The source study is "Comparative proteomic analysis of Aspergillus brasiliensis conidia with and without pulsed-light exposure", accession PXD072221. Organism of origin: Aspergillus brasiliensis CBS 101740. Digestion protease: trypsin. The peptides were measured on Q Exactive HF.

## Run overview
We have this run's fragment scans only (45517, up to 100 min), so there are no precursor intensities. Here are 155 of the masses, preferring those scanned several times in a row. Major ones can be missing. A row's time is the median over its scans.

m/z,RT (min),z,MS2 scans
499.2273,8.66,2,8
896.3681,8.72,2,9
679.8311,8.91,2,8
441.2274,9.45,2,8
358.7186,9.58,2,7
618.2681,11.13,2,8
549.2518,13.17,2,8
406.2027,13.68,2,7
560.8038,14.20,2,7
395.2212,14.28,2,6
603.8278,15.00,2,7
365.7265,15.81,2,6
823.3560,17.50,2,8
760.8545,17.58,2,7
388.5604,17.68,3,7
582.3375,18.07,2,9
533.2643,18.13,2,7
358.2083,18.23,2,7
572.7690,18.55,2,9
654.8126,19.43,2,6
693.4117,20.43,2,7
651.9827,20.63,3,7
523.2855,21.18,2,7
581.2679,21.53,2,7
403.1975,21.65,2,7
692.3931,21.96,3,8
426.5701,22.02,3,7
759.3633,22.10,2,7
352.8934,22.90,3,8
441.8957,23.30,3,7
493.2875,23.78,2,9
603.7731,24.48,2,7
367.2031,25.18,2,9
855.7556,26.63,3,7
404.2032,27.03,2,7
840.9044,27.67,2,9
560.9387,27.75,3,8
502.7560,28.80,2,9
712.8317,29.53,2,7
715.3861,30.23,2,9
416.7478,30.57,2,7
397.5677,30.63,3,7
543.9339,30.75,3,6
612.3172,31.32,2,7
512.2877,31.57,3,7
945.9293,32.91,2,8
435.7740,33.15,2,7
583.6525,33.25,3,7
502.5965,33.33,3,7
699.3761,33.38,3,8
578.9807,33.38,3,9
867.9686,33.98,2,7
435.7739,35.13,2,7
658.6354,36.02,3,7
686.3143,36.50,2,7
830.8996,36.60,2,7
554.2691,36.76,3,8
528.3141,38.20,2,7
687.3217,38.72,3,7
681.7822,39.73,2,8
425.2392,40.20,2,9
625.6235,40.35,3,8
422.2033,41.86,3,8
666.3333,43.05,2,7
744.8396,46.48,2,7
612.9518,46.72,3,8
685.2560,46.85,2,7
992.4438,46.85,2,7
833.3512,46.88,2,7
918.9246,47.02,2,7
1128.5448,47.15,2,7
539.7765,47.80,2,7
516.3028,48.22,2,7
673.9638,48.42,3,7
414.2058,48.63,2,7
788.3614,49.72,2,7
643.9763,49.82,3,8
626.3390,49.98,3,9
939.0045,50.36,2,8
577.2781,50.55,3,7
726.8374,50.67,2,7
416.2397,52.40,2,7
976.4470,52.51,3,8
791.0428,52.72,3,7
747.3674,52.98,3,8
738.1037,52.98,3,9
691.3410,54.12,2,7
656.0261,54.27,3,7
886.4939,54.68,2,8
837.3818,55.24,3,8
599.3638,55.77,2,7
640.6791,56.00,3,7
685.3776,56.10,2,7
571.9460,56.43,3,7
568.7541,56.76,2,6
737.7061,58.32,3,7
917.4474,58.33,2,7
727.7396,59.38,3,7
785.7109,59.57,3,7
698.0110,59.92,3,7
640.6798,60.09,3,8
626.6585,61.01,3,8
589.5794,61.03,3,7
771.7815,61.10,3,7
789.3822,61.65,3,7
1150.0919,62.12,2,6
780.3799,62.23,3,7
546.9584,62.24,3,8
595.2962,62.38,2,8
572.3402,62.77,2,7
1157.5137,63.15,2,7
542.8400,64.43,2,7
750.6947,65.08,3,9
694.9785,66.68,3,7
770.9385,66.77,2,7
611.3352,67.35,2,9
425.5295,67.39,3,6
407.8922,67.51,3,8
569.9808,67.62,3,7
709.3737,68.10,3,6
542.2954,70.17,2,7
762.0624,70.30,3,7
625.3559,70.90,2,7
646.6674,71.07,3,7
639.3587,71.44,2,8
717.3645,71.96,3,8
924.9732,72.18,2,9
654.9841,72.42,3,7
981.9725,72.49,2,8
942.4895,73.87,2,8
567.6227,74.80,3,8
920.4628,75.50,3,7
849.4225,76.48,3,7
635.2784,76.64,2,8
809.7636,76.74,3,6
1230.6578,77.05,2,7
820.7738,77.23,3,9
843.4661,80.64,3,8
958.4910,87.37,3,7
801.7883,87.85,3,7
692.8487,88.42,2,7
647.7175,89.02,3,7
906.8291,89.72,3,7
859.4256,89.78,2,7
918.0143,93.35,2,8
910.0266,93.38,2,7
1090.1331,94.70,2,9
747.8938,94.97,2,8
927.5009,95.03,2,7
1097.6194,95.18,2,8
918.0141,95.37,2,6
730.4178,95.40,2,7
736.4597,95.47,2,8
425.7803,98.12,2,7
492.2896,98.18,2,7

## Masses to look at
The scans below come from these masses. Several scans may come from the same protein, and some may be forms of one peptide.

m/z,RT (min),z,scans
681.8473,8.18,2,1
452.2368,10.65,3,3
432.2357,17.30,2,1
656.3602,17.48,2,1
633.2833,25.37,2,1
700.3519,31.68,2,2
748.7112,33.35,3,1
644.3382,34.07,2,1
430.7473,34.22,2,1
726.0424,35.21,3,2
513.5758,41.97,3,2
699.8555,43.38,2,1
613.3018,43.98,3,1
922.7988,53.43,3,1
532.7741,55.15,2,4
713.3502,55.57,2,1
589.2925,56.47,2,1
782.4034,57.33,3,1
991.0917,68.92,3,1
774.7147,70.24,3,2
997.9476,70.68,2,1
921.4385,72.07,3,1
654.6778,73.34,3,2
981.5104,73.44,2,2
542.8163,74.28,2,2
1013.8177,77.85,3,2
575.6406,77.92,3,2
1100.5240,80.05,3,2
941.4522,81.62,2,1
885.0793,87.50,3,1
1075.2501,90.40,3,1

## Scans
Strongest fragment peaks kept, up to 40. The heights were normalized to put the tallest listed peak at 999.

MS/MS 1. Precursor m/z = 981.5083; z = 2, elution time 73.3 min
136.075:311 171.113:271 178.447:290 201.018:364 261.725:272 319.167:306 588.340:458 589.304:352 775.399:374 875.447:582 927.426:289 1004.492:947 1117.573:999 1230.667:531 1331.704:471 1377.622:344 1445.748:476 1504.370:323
Marked peaks: 319.167 y3, 588.340 y6, 875.447 y9, 1004.492 y10, 1117.573 y11, 1230.667 y12, 1331.704 y13, 1445.748 y14, 171.113 b2
Interpretation: AVASSTNTLIETADGVISGR
Probability correct: 90%

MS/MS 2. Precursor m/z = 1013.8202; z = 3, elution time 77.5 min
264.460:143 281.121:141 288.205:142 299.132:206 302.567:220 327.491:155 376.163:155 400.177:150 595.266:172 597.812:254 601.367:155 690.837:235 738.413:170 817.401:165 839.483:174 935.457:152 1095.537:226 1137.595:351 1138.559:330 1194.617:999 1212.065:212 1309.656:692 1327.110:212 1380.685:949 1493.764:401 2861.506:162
Marked peaks: 288.205 y2, 601.367 y5, 738.413 y6, 839.483 y7, 1137.595 y10, 1194.617 y11, 597.812 y11^2, 1309.656 y12, 1380.685 y13, 690.837 y13^2, 1493.764 y14, 299.132 b4-18, 376.163 int(FNN)
Interpretation: ASASATEFSTAFNNFIADGPNSTHAEIIR
Probability correct: 90%

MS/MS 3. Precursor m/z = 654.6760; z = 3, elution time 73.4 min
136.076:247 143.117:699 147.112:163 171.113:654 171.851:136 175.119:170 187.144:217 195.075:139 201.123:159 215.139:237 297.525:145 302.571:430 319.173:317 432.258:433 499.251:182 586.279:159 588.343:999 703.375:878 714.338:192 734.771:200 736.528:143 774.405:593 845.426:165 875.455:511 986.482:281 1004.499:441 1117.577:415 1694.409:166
The same neutral mass as scan 1, at another charge and at about the same time. Recurring here: scan 1's b2, y3, y6, y9, y10 and y11.
Marked peaks: 175.119 y1, 319.173 y3, 432.258 y4, 588.343 y6, 703.375 y7, 774.405 y8, 875.455 y9, 1004.499 y10, 1117.577 y11, 171.113 b2, 845.426 b9, 986.482 y10-18, 499.251 b6-18, 714.338 b8-18, 143.117 a2, 187.144 int(TL-28), 201.123 int(IS), 215.139 int(TL)
Interpretation: AVASSTNTLIETADGVISGR
Probability correct: 99%

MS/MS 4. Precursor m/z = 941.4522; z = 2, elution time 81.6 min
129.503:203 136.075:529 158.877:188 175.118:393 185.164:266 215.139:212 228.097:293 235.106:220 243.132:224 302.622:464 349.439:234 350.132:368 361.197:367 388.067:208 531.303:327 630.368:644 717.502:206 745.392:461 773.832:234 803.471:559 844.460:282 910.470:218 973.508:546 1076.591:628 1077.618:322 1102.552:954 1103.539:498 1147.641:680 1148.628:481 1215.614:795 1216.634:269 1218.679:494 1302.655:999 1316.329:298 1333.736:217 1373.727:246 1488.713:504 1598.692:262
Marked peaks: 175.118 y1, 361.197 y2, 531.303 y4, 630.368 y5, 745.392 y6, 844.460 y7, 973.508 y8, 1102.552 y9, 1215.614 y10, 1302.655 y11, 1373.727 y12, 1488.713 y13, 228.097 b3-18, 215.139 int(LE-28), 235.106 int(SF), 243.132 int(LE), 350.132 int(SFD)
Interpretation: ASSFDASLEEVDVGLWR picked at isotope +1
Probability correct: 99%

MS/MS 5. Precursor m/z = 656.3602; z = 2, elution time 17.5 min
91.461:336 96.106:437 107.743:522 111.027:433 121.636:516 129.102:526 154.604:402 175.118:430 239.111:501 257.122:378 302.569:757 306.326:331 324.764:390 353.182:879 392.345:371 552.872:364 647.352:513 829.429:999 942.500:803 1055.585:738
Marked peaks: 175.118 y1, 829.429 y7, 942.500 y8, 1055.585 y9, 257.122 b2, 239.111 b2-18, 353.182 b3-17, 647.352 p-18^2
Interpretation: QQLLAQQQAQR
Probability correct: 90%

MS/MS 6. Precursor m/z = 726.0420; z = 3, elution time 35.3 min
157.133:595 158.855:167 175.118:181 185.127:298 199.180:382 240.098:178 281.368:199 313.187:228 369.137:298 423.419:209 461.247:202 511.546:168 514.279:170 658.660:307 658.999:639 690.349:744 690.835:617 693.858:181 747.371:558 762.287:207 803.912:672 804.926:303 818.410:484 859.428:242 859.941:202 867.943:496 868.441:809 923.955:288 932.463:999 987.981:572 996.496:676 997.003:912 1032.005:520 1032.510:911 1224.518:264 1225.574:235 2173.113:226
Marked peaks: 175.118 y1, 461.247 y4, 690.349 y6, 818.410 y7, 690.835 y11^2, 747.371 y12^2, 803.912 y13^2, 867.943 y14^2, 932.463 y15^2, 996.496 y16^2, 1032.005 y17^2, 185.127 b2, 313.187 b3, 859.428 y14-17^2, 923.955 y15-17^2, 987.981 y16-17^2, 157.133 a2, 868.441 y14^2 13C, 997.003 y16^2 13C, 1032.510 y17^2 13C
Interpretation: LAQEQLLRDQYQTQTQGR
Probability correct: 99%

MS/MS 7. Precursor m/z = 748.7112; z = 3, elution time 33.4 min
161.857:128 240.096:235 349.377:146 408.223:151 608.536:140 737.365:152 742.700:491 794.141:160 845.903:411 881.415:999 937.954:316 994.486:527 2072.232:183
Marked peaks: 845.903 y13^2, 881.415 y14^2, 937.954 y15^2, 994.486 y16^2, 240.096 b2-17, 742.700 p-18^3
Interpretation: QQLLAQQQAQRDFEEQQR
Probability correct: 60%

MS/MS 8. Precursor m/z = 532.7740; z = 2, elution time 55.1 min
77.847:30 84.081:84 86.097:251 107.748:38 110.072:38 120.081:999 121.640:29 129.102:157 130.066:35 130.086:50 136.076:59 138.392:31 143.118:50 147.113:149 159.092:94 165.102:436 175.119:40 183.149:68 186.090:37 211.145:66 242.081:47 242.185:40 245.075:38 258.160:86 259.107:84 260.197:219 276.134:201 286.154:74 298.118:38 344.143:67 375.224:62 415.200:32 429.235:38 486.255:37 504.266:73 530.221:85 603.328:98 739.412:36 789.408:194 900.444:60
Marked peaks: no ion series assigned
Interpretation: unassigned

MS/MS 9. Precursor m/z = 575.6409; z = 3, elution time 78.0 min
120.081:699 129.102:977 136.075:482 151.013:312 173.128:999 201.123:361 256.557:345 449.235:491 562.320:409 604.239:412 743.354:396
Marked peaks: 449.235 y4, 562.320 y5, 201.123 b2, 129.102 y1-18, 173.128 a2, 120.081 Imm-F
Interpretation: TVSIFSGSVADVLSNTK
Probability correct: 60%

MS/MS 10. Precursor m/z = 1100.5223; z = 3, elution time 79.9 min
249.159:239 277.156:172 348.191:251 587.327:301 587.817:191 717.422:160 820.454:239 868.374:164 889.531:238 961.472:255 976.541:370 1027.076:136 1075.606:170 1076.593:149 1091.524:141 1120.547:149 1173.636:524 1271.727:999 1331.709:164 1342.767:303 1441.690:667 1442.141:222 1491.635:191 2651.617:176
Marked peaks: 717.422 y6, 1076.593 y9, 1173.636 y10, 587.327 y10^2, 1331.709 y12
Interpretation: VDDALYELDSSM(ox)QAGNQNASPPYVLSQIEK picked at isotope +1
Probability correct: 55%

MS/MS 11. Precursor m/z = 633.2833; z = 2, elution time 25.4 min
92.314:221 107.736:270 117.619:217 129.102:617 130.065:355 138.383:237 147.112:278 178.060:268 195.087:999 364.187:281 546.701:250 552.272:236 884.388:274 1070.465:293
Marked peaks: 147.112 y1, 884.388 y7, 1070.465 y9, 195.087 b2, 129.102 y1-18
Interpretation: GHSVDYDSWAK picked at isotope +1
Probability correct: 85%

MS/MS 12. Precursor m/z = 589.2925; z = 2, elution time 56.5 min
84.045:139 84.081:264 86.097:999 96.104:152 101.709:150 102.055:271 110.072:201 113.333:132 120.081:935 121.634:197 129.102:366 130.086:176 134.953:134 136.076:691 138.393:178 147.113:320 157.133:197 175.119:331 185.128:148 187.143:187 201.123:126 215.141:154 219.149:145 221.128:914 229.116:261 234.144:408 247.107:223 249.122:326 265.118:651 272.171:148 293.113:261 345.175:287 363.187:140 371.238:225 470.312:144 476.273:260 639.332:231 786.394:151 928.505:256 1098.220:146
Marked peaks: 147.113 y1, 234.144 y2, 363.187 y3, 476.273 y4, 639.332 y5, 786.394 y6, 293.113 b2, 129.102 y1-18, 130.086 y1-17, 345.175 y3-18, 102.055 a1, 265.118 a2, 84.045 Imm-E-18, 84.081 Imm-K-17, 86.097 Imm-L/I, 120.081 Imm-F, 136.076 Imm-Y
Interpretation: EYVFYLESK
Probability correct: 99%

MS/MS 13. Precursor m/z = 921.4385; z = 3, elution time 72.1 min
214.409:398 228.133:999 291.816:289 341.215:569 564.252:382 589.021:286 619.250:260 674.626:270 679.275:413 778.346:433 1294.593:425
Marked peaks: 564.252 y4, 679.275 y5, 778.346 y6, 228.133 b2, 341.215 b3
Interpretation: VQIVGSSFFQN(deam)AGTAAM(ox)GTVVDTQC(cam)R picked at isotope +1
Probability correct: 35%
Lower-ranked matches: VQIVGSSFFQNAGTAAM(ox)GTVVDTQC(cam)R picked at isotope +2 (prob. 15%); VQIVGSSFFQ(deam)NAGTAAM(ox)GTVVDTQC(cam)R picked at isotope +1 (prob. 10%)

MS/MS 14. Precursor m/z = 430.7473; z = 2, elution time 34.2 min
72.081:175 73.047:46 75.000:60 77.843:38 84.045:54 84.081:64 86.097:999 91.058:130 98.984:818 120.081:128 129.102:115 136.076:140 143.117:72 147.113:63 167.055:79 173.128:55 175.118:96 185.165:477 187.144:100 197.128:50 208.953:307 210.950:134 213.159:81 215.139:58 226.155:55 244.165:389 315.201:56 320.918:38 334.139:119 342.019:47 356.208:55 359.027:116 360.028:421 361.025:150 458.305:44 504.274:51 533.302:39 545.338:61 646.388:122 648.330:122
Marked peaks: 147.113 y1, 244.165 y2, 315.201 y3, 533.302 y5, 648.330 y6, 213.159 b2, 129.102 y1-18, 226.155 y2-18, 185.165 a2, 334.139 int(DAF), 72.081 Imm-V, 84.081 Imm-K-17, 86.097 Imm-L/I, 120.081 Imm-F
Interpretation: LVDAFAPK
Probability correct: 98%

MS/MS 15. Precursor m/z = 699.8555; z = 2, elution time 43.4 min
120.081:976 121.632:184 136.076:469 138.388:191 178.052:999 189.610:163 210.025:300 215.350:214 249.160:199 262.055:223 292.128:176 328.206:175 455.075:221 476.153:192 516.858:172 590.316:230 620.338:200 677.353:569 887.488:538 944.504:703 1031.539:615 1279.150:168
Marked peaks: 590.316 y6, 677.353 y7, 887.488 y9, 944.504 y10, 1031.539 y11, 292.128 int(GFS), 120.081 Imm-F, 136.076 Imm-Y
Interpretation: YGFSGPISTTAAAR
Probability correct: 90%

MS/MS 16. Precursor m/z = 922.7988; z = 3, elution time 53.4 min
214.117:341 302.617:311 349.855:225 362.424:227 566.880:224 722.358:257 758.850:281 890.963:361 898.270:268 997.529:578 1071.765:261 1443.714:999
Marked peaks: 997.529 y9, 1443.714 y13, 722.358 y13^2
Interpretation: M(ox)YKKPPFSVEVPGYEPVEGETIPR picked at isotope +1
Probability correct: 55%

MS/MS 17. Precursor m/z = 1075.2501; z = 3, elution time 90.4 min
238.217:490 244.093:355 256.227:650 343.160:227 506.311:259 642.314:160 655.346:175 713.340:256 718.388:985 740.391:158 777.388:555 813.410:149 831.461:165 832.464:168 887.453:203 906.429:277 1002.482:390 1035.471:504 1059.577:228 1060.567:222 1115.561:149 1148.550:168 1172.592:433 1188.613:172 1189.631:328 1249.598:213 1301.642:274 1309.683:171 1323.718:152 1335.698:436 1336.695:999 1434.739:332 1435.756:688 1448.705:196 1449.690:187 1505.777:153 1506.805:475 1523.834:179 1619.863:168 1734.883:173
Marked peaks: no ion series assigned
Interpretation: no peptide assigned

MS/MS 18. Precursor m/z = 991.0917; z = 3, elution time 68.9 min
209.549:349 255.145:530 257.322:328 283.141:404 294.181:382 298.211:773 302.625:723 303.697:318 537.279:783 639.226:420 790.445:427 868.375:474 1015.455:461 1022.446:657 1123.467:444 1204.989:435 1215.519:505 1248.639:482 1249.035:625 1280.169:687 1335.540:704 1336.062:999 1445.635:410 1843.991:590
Marked peaks: 294.181 y2, 537.279 y4, 868.375 y7, 1015.455 y8, 1215.519 y10, 1123.467 y18^2, 1204.989 y19^2, 1335.540 y22^2, 283.141 b4-18
Interpretation: GGSVSSSYWQNEDETKEAFTDDGWFK picked at isotope +1
Probability correct: 30%
Lower-ranked matches: GGSVSSSYWQN(deam)EDETKEAFTDDGWFK (prob. 25%); GGSVSSSYWQ(deam)NEDETKEAFTDDGWFK (prob. 5%)

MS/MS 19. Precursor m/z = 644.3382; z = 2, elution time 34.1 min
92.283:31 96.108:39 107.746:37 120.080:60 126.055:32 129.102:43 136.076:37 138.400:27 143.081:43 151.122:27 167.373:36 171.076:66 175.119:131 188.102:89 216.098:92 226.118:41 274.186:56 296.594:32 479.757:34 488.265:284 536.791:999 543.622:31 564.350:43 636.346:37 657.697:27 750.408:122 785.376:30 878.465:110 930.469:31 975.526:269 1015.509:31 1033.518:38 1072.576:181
Marked peaks: 175.119 y1, 564.350 y4, 750.408 y6, 878.465 y7, 975.526 y8, 488.265 y8^2, 1072.576 y9, 536.791 y9^2, 216.098 b2, 479.757 y8-17^2, 188.102 a2, 226.118 int(PQ), 136.076 Imm-Y
Interpretation: NTPPQGEIYIR
Probability correct: 99%

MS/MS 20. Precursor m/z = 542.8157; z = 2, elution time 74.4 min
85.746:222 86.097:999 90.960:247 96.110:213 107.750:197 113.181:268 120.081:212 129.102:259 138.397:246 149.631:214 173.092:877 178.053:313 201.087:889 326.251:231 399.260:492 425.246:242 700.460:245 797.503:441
Marked peaks: 700.460 y6, 797.503 y7, 399.260 y7^2, 201.087 b2, 129.102 y1-18, 173.092 a2, 86.097 Imm-L/I
Interpretation: AESPLDVLLK
Probability correct: 90%

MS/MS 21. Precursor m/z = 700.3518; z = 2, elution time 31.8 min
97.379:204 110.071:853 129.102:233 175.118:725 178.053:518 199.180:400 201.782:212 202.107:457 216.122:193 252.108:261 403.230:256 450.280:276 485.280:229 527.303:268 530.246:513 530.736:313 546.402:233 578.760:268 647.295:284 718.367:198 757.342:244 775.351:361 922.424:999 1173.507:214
Marked peaks: 175.118 y1, 403.230 y3, 647.295 y5, 775.351 y6, 922.424 y7, 530.246 y8^2, 1173.507 y9, 757.342 y6-18, 578.760 y9-17^2, 199.180 a2, 252.108 int(NH), 110.071 Imm-H
Interpretation: ILNHFQEDIDR
Probability correct: 99%

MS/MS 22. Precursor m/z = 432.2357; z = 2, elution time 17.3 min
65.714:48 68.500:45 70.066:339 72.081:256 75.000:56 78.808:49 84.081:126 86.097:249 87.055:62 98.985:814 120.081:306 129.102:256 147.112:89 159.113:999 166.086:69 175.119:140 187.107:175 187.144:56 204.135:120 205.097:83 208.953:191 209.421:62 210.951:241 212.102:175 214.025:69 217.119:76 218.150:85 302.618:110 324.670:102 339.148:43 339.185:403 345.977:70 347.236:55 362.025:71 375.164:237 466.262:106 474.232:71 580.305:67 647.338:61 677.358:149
Marked peaks: 147.112 y1, 204.135 y2, 466.262 y4, 580.305 y5, 677.358 y6, 339.185 y6^2, 187.107 b2, 129.102 y1-18, 159.113 a2, 375.164 int(PNY), 474.232 int(VPNY), 70.066 Imm-P, 72.081 Imm-V, 84.081 Imm-K-17, 87.055 Imm-N
Interpretation: SVPNYVGK
Probability correct: 98%

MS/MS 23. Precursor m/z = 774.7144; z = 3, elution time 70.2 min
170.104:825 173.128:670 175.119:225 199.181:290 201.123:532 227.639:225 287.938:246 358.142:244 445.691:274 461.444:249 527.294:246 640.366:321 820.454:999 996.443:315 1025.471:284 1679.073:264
Marked peaks: no ion series assigned
Interpretation: unknown

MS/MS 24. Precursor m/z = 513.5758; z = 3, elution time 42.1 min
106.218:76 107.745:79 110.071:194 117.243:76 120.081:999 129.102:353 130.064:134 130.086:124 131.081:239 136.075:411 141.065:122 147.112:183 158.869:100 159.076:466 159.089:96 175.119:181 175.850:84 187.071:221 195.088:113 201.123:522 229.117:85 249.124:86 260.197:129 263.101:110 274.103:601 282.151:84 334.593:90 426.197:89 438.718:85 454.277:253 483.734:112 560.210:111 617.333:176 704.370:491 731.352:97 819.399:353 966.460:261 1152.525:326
Marked peaks: 147.112 y1, 260.197 y2, 454.277 y4, 617.333 y5, 704.370 y6, 819.399 y7, 966.460 y8, 483.734 y8^2, 1152.525 y10, 159.076 b2, 274.103 b3, 129.102 y1-18, 130.086 y1-17, 141.065 b2-18, 426.197 b5-18, 131.081 a2, 187.071 int(GE), 195.088 int(GH), 201.123 int(DI-28), 229.117 int(DI), 263.101 int(FD), 110.071 Imm-H, 120.081 Imm-F, 136.075 Imm-Y
Interpretation: TGDIGEFDSYGHLK
Probability correct: 99%

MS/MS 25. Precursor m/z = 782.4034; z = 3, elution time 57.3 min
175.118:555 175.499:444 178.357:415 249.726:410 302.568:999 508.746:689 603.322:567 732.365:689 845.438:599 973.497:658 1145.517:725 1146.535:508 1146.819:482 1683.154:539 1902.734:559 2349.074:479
Marked peaks: 175.118 y1, 603.322 y5, 732.365 y6, 845.438 y7, 973.497 y8, 508.746 b8^2, 1145.517 b9
Interpretation: VREM(ox)EQQVEILQLENNLSR picked at isotope +1
Probability correct: 90%

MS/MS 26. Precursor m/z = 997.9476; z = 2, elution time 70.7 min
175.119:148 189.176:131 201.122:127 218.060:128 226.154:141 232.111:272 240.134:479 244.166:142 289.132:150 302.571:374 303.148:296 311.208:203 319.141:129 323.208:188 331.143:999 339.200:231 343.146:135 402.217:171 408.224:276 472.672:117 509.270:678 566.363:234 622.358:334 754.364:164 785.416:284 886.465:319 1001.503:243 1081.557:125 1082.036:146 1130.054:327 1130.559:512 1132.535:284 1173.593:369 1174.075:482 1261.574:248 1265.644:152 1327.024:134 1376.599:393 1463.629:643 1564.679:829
Marked peaks: no ion series assigned
Interpretation: unassigned

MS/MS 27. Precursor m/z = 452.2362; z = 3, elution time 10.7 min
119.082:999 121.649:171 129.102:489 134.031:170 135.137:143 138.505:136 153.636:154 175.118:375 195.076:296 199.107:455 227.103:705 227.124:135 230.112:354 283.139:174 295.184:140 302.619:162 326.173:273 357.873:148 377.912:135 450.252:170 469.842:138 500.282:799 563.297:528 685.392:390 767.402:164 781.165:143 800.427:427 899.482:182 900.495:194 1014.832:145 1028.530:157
Marked peaks: no ion series assigned
Interpretation: none found

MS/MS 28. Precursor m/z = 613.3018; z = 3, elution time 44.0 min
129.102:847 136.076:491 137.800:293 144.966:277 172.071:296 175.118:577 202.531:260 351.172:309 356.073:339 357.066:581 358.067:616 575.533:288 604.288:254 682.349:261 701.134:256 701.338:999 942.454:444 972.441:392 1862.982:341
Marked peaks: 175.118 y1, 604.288 y4, 701.338 y5, 351.172 y5^2, 136.076 Imm-Y
Interpretation: KGEFSDGGVFLPEYHR
Probability correct: 60%

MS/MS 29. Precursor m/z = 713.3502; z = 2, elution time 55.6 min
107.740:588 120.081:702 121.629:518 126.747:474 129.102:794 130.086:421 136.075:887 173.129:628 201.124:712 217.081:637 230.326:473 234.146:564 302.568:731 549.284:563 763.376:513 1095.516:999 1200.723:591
Marked peaks: 234.146 y2, 549.284 y5, 763.376 y7, 1095.516 y10, 217.081 b2, 129.102 y1-18, 130.086 y1-17, 120.081 Imm-F
Interpretation: DTLGFQVDSVESK picked at isotope +1
Probability correct: 90%

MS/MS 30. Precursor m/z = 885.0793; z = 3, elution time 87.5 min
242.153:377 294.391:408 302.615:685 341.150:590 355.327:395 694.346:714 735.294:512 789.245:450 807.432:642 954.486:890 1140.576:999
Marked peaks: 694.346 y6, 807.432 y7, 954.486 y8, 1140.576 y9
Interpretation: NFLM(ox)TAGFPGADM(ox)GAWFLDSVAFR
Probability correct: 60%

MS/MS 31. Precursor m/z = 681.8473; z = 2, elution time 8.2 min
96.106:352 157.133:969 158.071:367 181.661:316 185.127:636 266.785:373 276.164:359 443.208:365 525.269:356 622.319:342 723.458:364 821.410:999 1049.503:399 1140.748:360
Marked peaks: 821.410 y7, 1049.503 y9, 525.269 y9^2, 185.127 b2, 443.208 b4, 157.133 a2
Interpretation: ALEEVSNKTSER
Probability correct: 90%

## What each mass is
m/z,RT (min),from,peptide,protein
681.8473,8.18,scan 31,ALEEVSNKTSER,Cytoskeleton assembly control protein Sla2 (A0A1L9V320)
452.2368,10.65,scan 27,unlabelled,-
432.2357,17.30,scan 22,SVPNYVGK,Glucose-methanol-choline oxidoreductase N-terminal domain-containing protein (A0A1L9V1G5)
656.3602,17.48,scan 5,QQLLAQQQAQR,Cytoskeleton assembly control protein Sla2 (A0A1L9V320)
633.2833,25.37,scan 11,GHSVDYDSWAK picked at isotope +1,Glucose-methanol-choline oxidoreductase N-terminal domain-containing protein (A0A1L9V1G5)
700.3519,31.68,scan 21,ILNHFQEDIDR,AMP-dependent synthetase/ligase domain-containing protein (A0A1L9UJP5)
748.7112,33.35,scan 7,QQLLAQQQAQRDFEEQQR (uncertain),"Cytoskeleton assembly control protein Sla2 (A0A1L9V320), if the peptide is right"
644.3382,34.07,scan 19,NTPPQGEIYIR,AMP-dependent synthetase/ligase domain-containing protein (A0A1L9UJP5)
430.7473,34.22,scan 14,LVDAFAPK,Cytoskeleton assembly control protein Sla2 (A0A1L9V320)
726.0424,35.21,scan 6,LAQEQLLRDQYQTQTQGR,Cytoskeleton assembly control protein Sla2 (A0A1L9V320)
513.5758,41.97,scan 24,TGDIGEFDSYGHLK,AMP-dependent synthetase/ligase domain-containing protein (A0A1L9UJP5)
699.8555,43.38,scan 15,YGFSGPISTTAAAR,Glucose-methanol-choline oxidoreductase N-terminal domain-containing protein (A0A1L9V1G5)
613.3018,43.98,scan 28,KGEFSDGGVFLPEYHR (uncertain),"SEY1, if the peptide is right"
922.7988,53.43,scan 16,M(ox)YKKPPFSVEVPGYEPVEGETIPR picked at isotope +1 (uncertain),"AMP-dependent synthetase/ligase domain-containing protein (A0A1L9UJP5), if the peptide is right"
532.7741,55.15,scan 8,unlabelled,-
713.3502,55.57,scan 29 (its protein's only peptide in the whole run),DTLGFQVDSVESK picked at isotope +1,N-acetyltransferase domain-containing protein (A0A1L9UR74) (rests on one peptide)
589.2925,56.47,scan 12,EYVFYLESK,Cytoskeleton assembly control protein Sla2 (A0A1L9V320)
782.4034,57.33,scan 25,VREM(ox)EQQVEILQLENNLSR picked at isotope +1,Cytoskeleton assembly control protein Sla2 (A0A1L9V320)
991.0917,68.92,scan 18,GGSVSSSYWQNEDETKEAFTDDGWFK picked at isotope +1 (only a guess),"AMP-dependent synthetase/ligase domain-containing protein (A0A1L9UJP5), if the peptide is right"
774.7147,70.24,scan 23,unlabelled,-
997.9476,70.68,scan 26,unlabelled,-
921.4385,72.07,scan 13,VQIVGSSFFQN(deam)AGTAAM(ox)GTVVDTQC(cam)R picked at isotope +1 (only a guess),"Glucose-methanol-choline oxidoreductase N-terminal domain-containing protein (A0A1L9V1G5), if the peptide is right"
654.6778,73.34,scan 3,AVASSTNTLIETADGVISGR,Cytoskeleton assembly control protein Sla2 (A0A1L9V320)
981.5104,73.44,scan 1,AVASSTNTLIETADGVISGR,Cytoskeleton assembly control protein Sla2 (A0A1L9V320)
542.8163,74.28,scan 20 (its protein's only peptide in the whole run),AESPLDVLLK,Dolichyl-diphosphooligosaccharide--protein glycosyltransferase subunit STT3 (A0A1L9UIP7) (rests on one peptide)
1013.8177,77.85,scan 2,ASASATEFSTAFNNFIADGPNSTHAEIIR,Cytoskeleton assembly control protein Sla2 (A0A1L9V320)
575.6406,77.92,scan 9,TVSIFSGSVADVLSNTK (uncertain),"Cytoskeleton assembly control protein Sla2 (A0A1L9V320), if the peptide is right"
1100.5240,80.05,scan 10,VDDALYELDSSM(ox)QAGNQNASPPYVLSQIEK picked at isotope +1 (uncertain),"Cytoskeleton assembly control protein Sla2 (A0A1L9V320), if the peptide is right"
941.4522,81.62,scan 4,ASSFDASLEEVDVGLWR picked at isotope +1,SEY1
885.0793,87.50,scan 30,NFLM(ox)TAGFPGADM(ox)GAWFLDSVAFR (uncertain),"AMP-dependent synthetase/ligase domain-containing protein (A0A1L9UJP5), if the peptide is right"
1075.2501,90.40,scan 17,unlabelled,-

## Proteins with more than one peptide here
- Scans 1, 2, 3, 5, 6, 12, 14, 25 and 31: 8 peptides of Cytoskeleton assembly control protein Sla2 (ASPBRDRAFT_61705, A0A1L9V320). These scans cover residues 110-118, 329-339, 354-371, 565-576, 679-707, 791-798, 907-926 and 1009-1027 of its 1043 residues. Scans 7, 9 and 10 may belong here too.
- Scans 11, 15 and 22: 3 peptides of Glucose-methanol-choline oxidoreductase N-terminal domain-containing protein (ASPBRDRAFT_37016, A0A1L9V1G5). These scans cover residues 74-81, 97-107 and 139-152 of its 535 residues. Scan 13 may belong here too.
- Scans 19, 21 and 24: 3 peptides of AMP-dependent synthetase/ligase domain-containing protein (ASPBRDRAFT_43208, A0A1L9UJP5). These scans cover residues 507-517, 544-557 and 688-698 of its 703 residues. Scans 16, 18 and 30 may belong here too.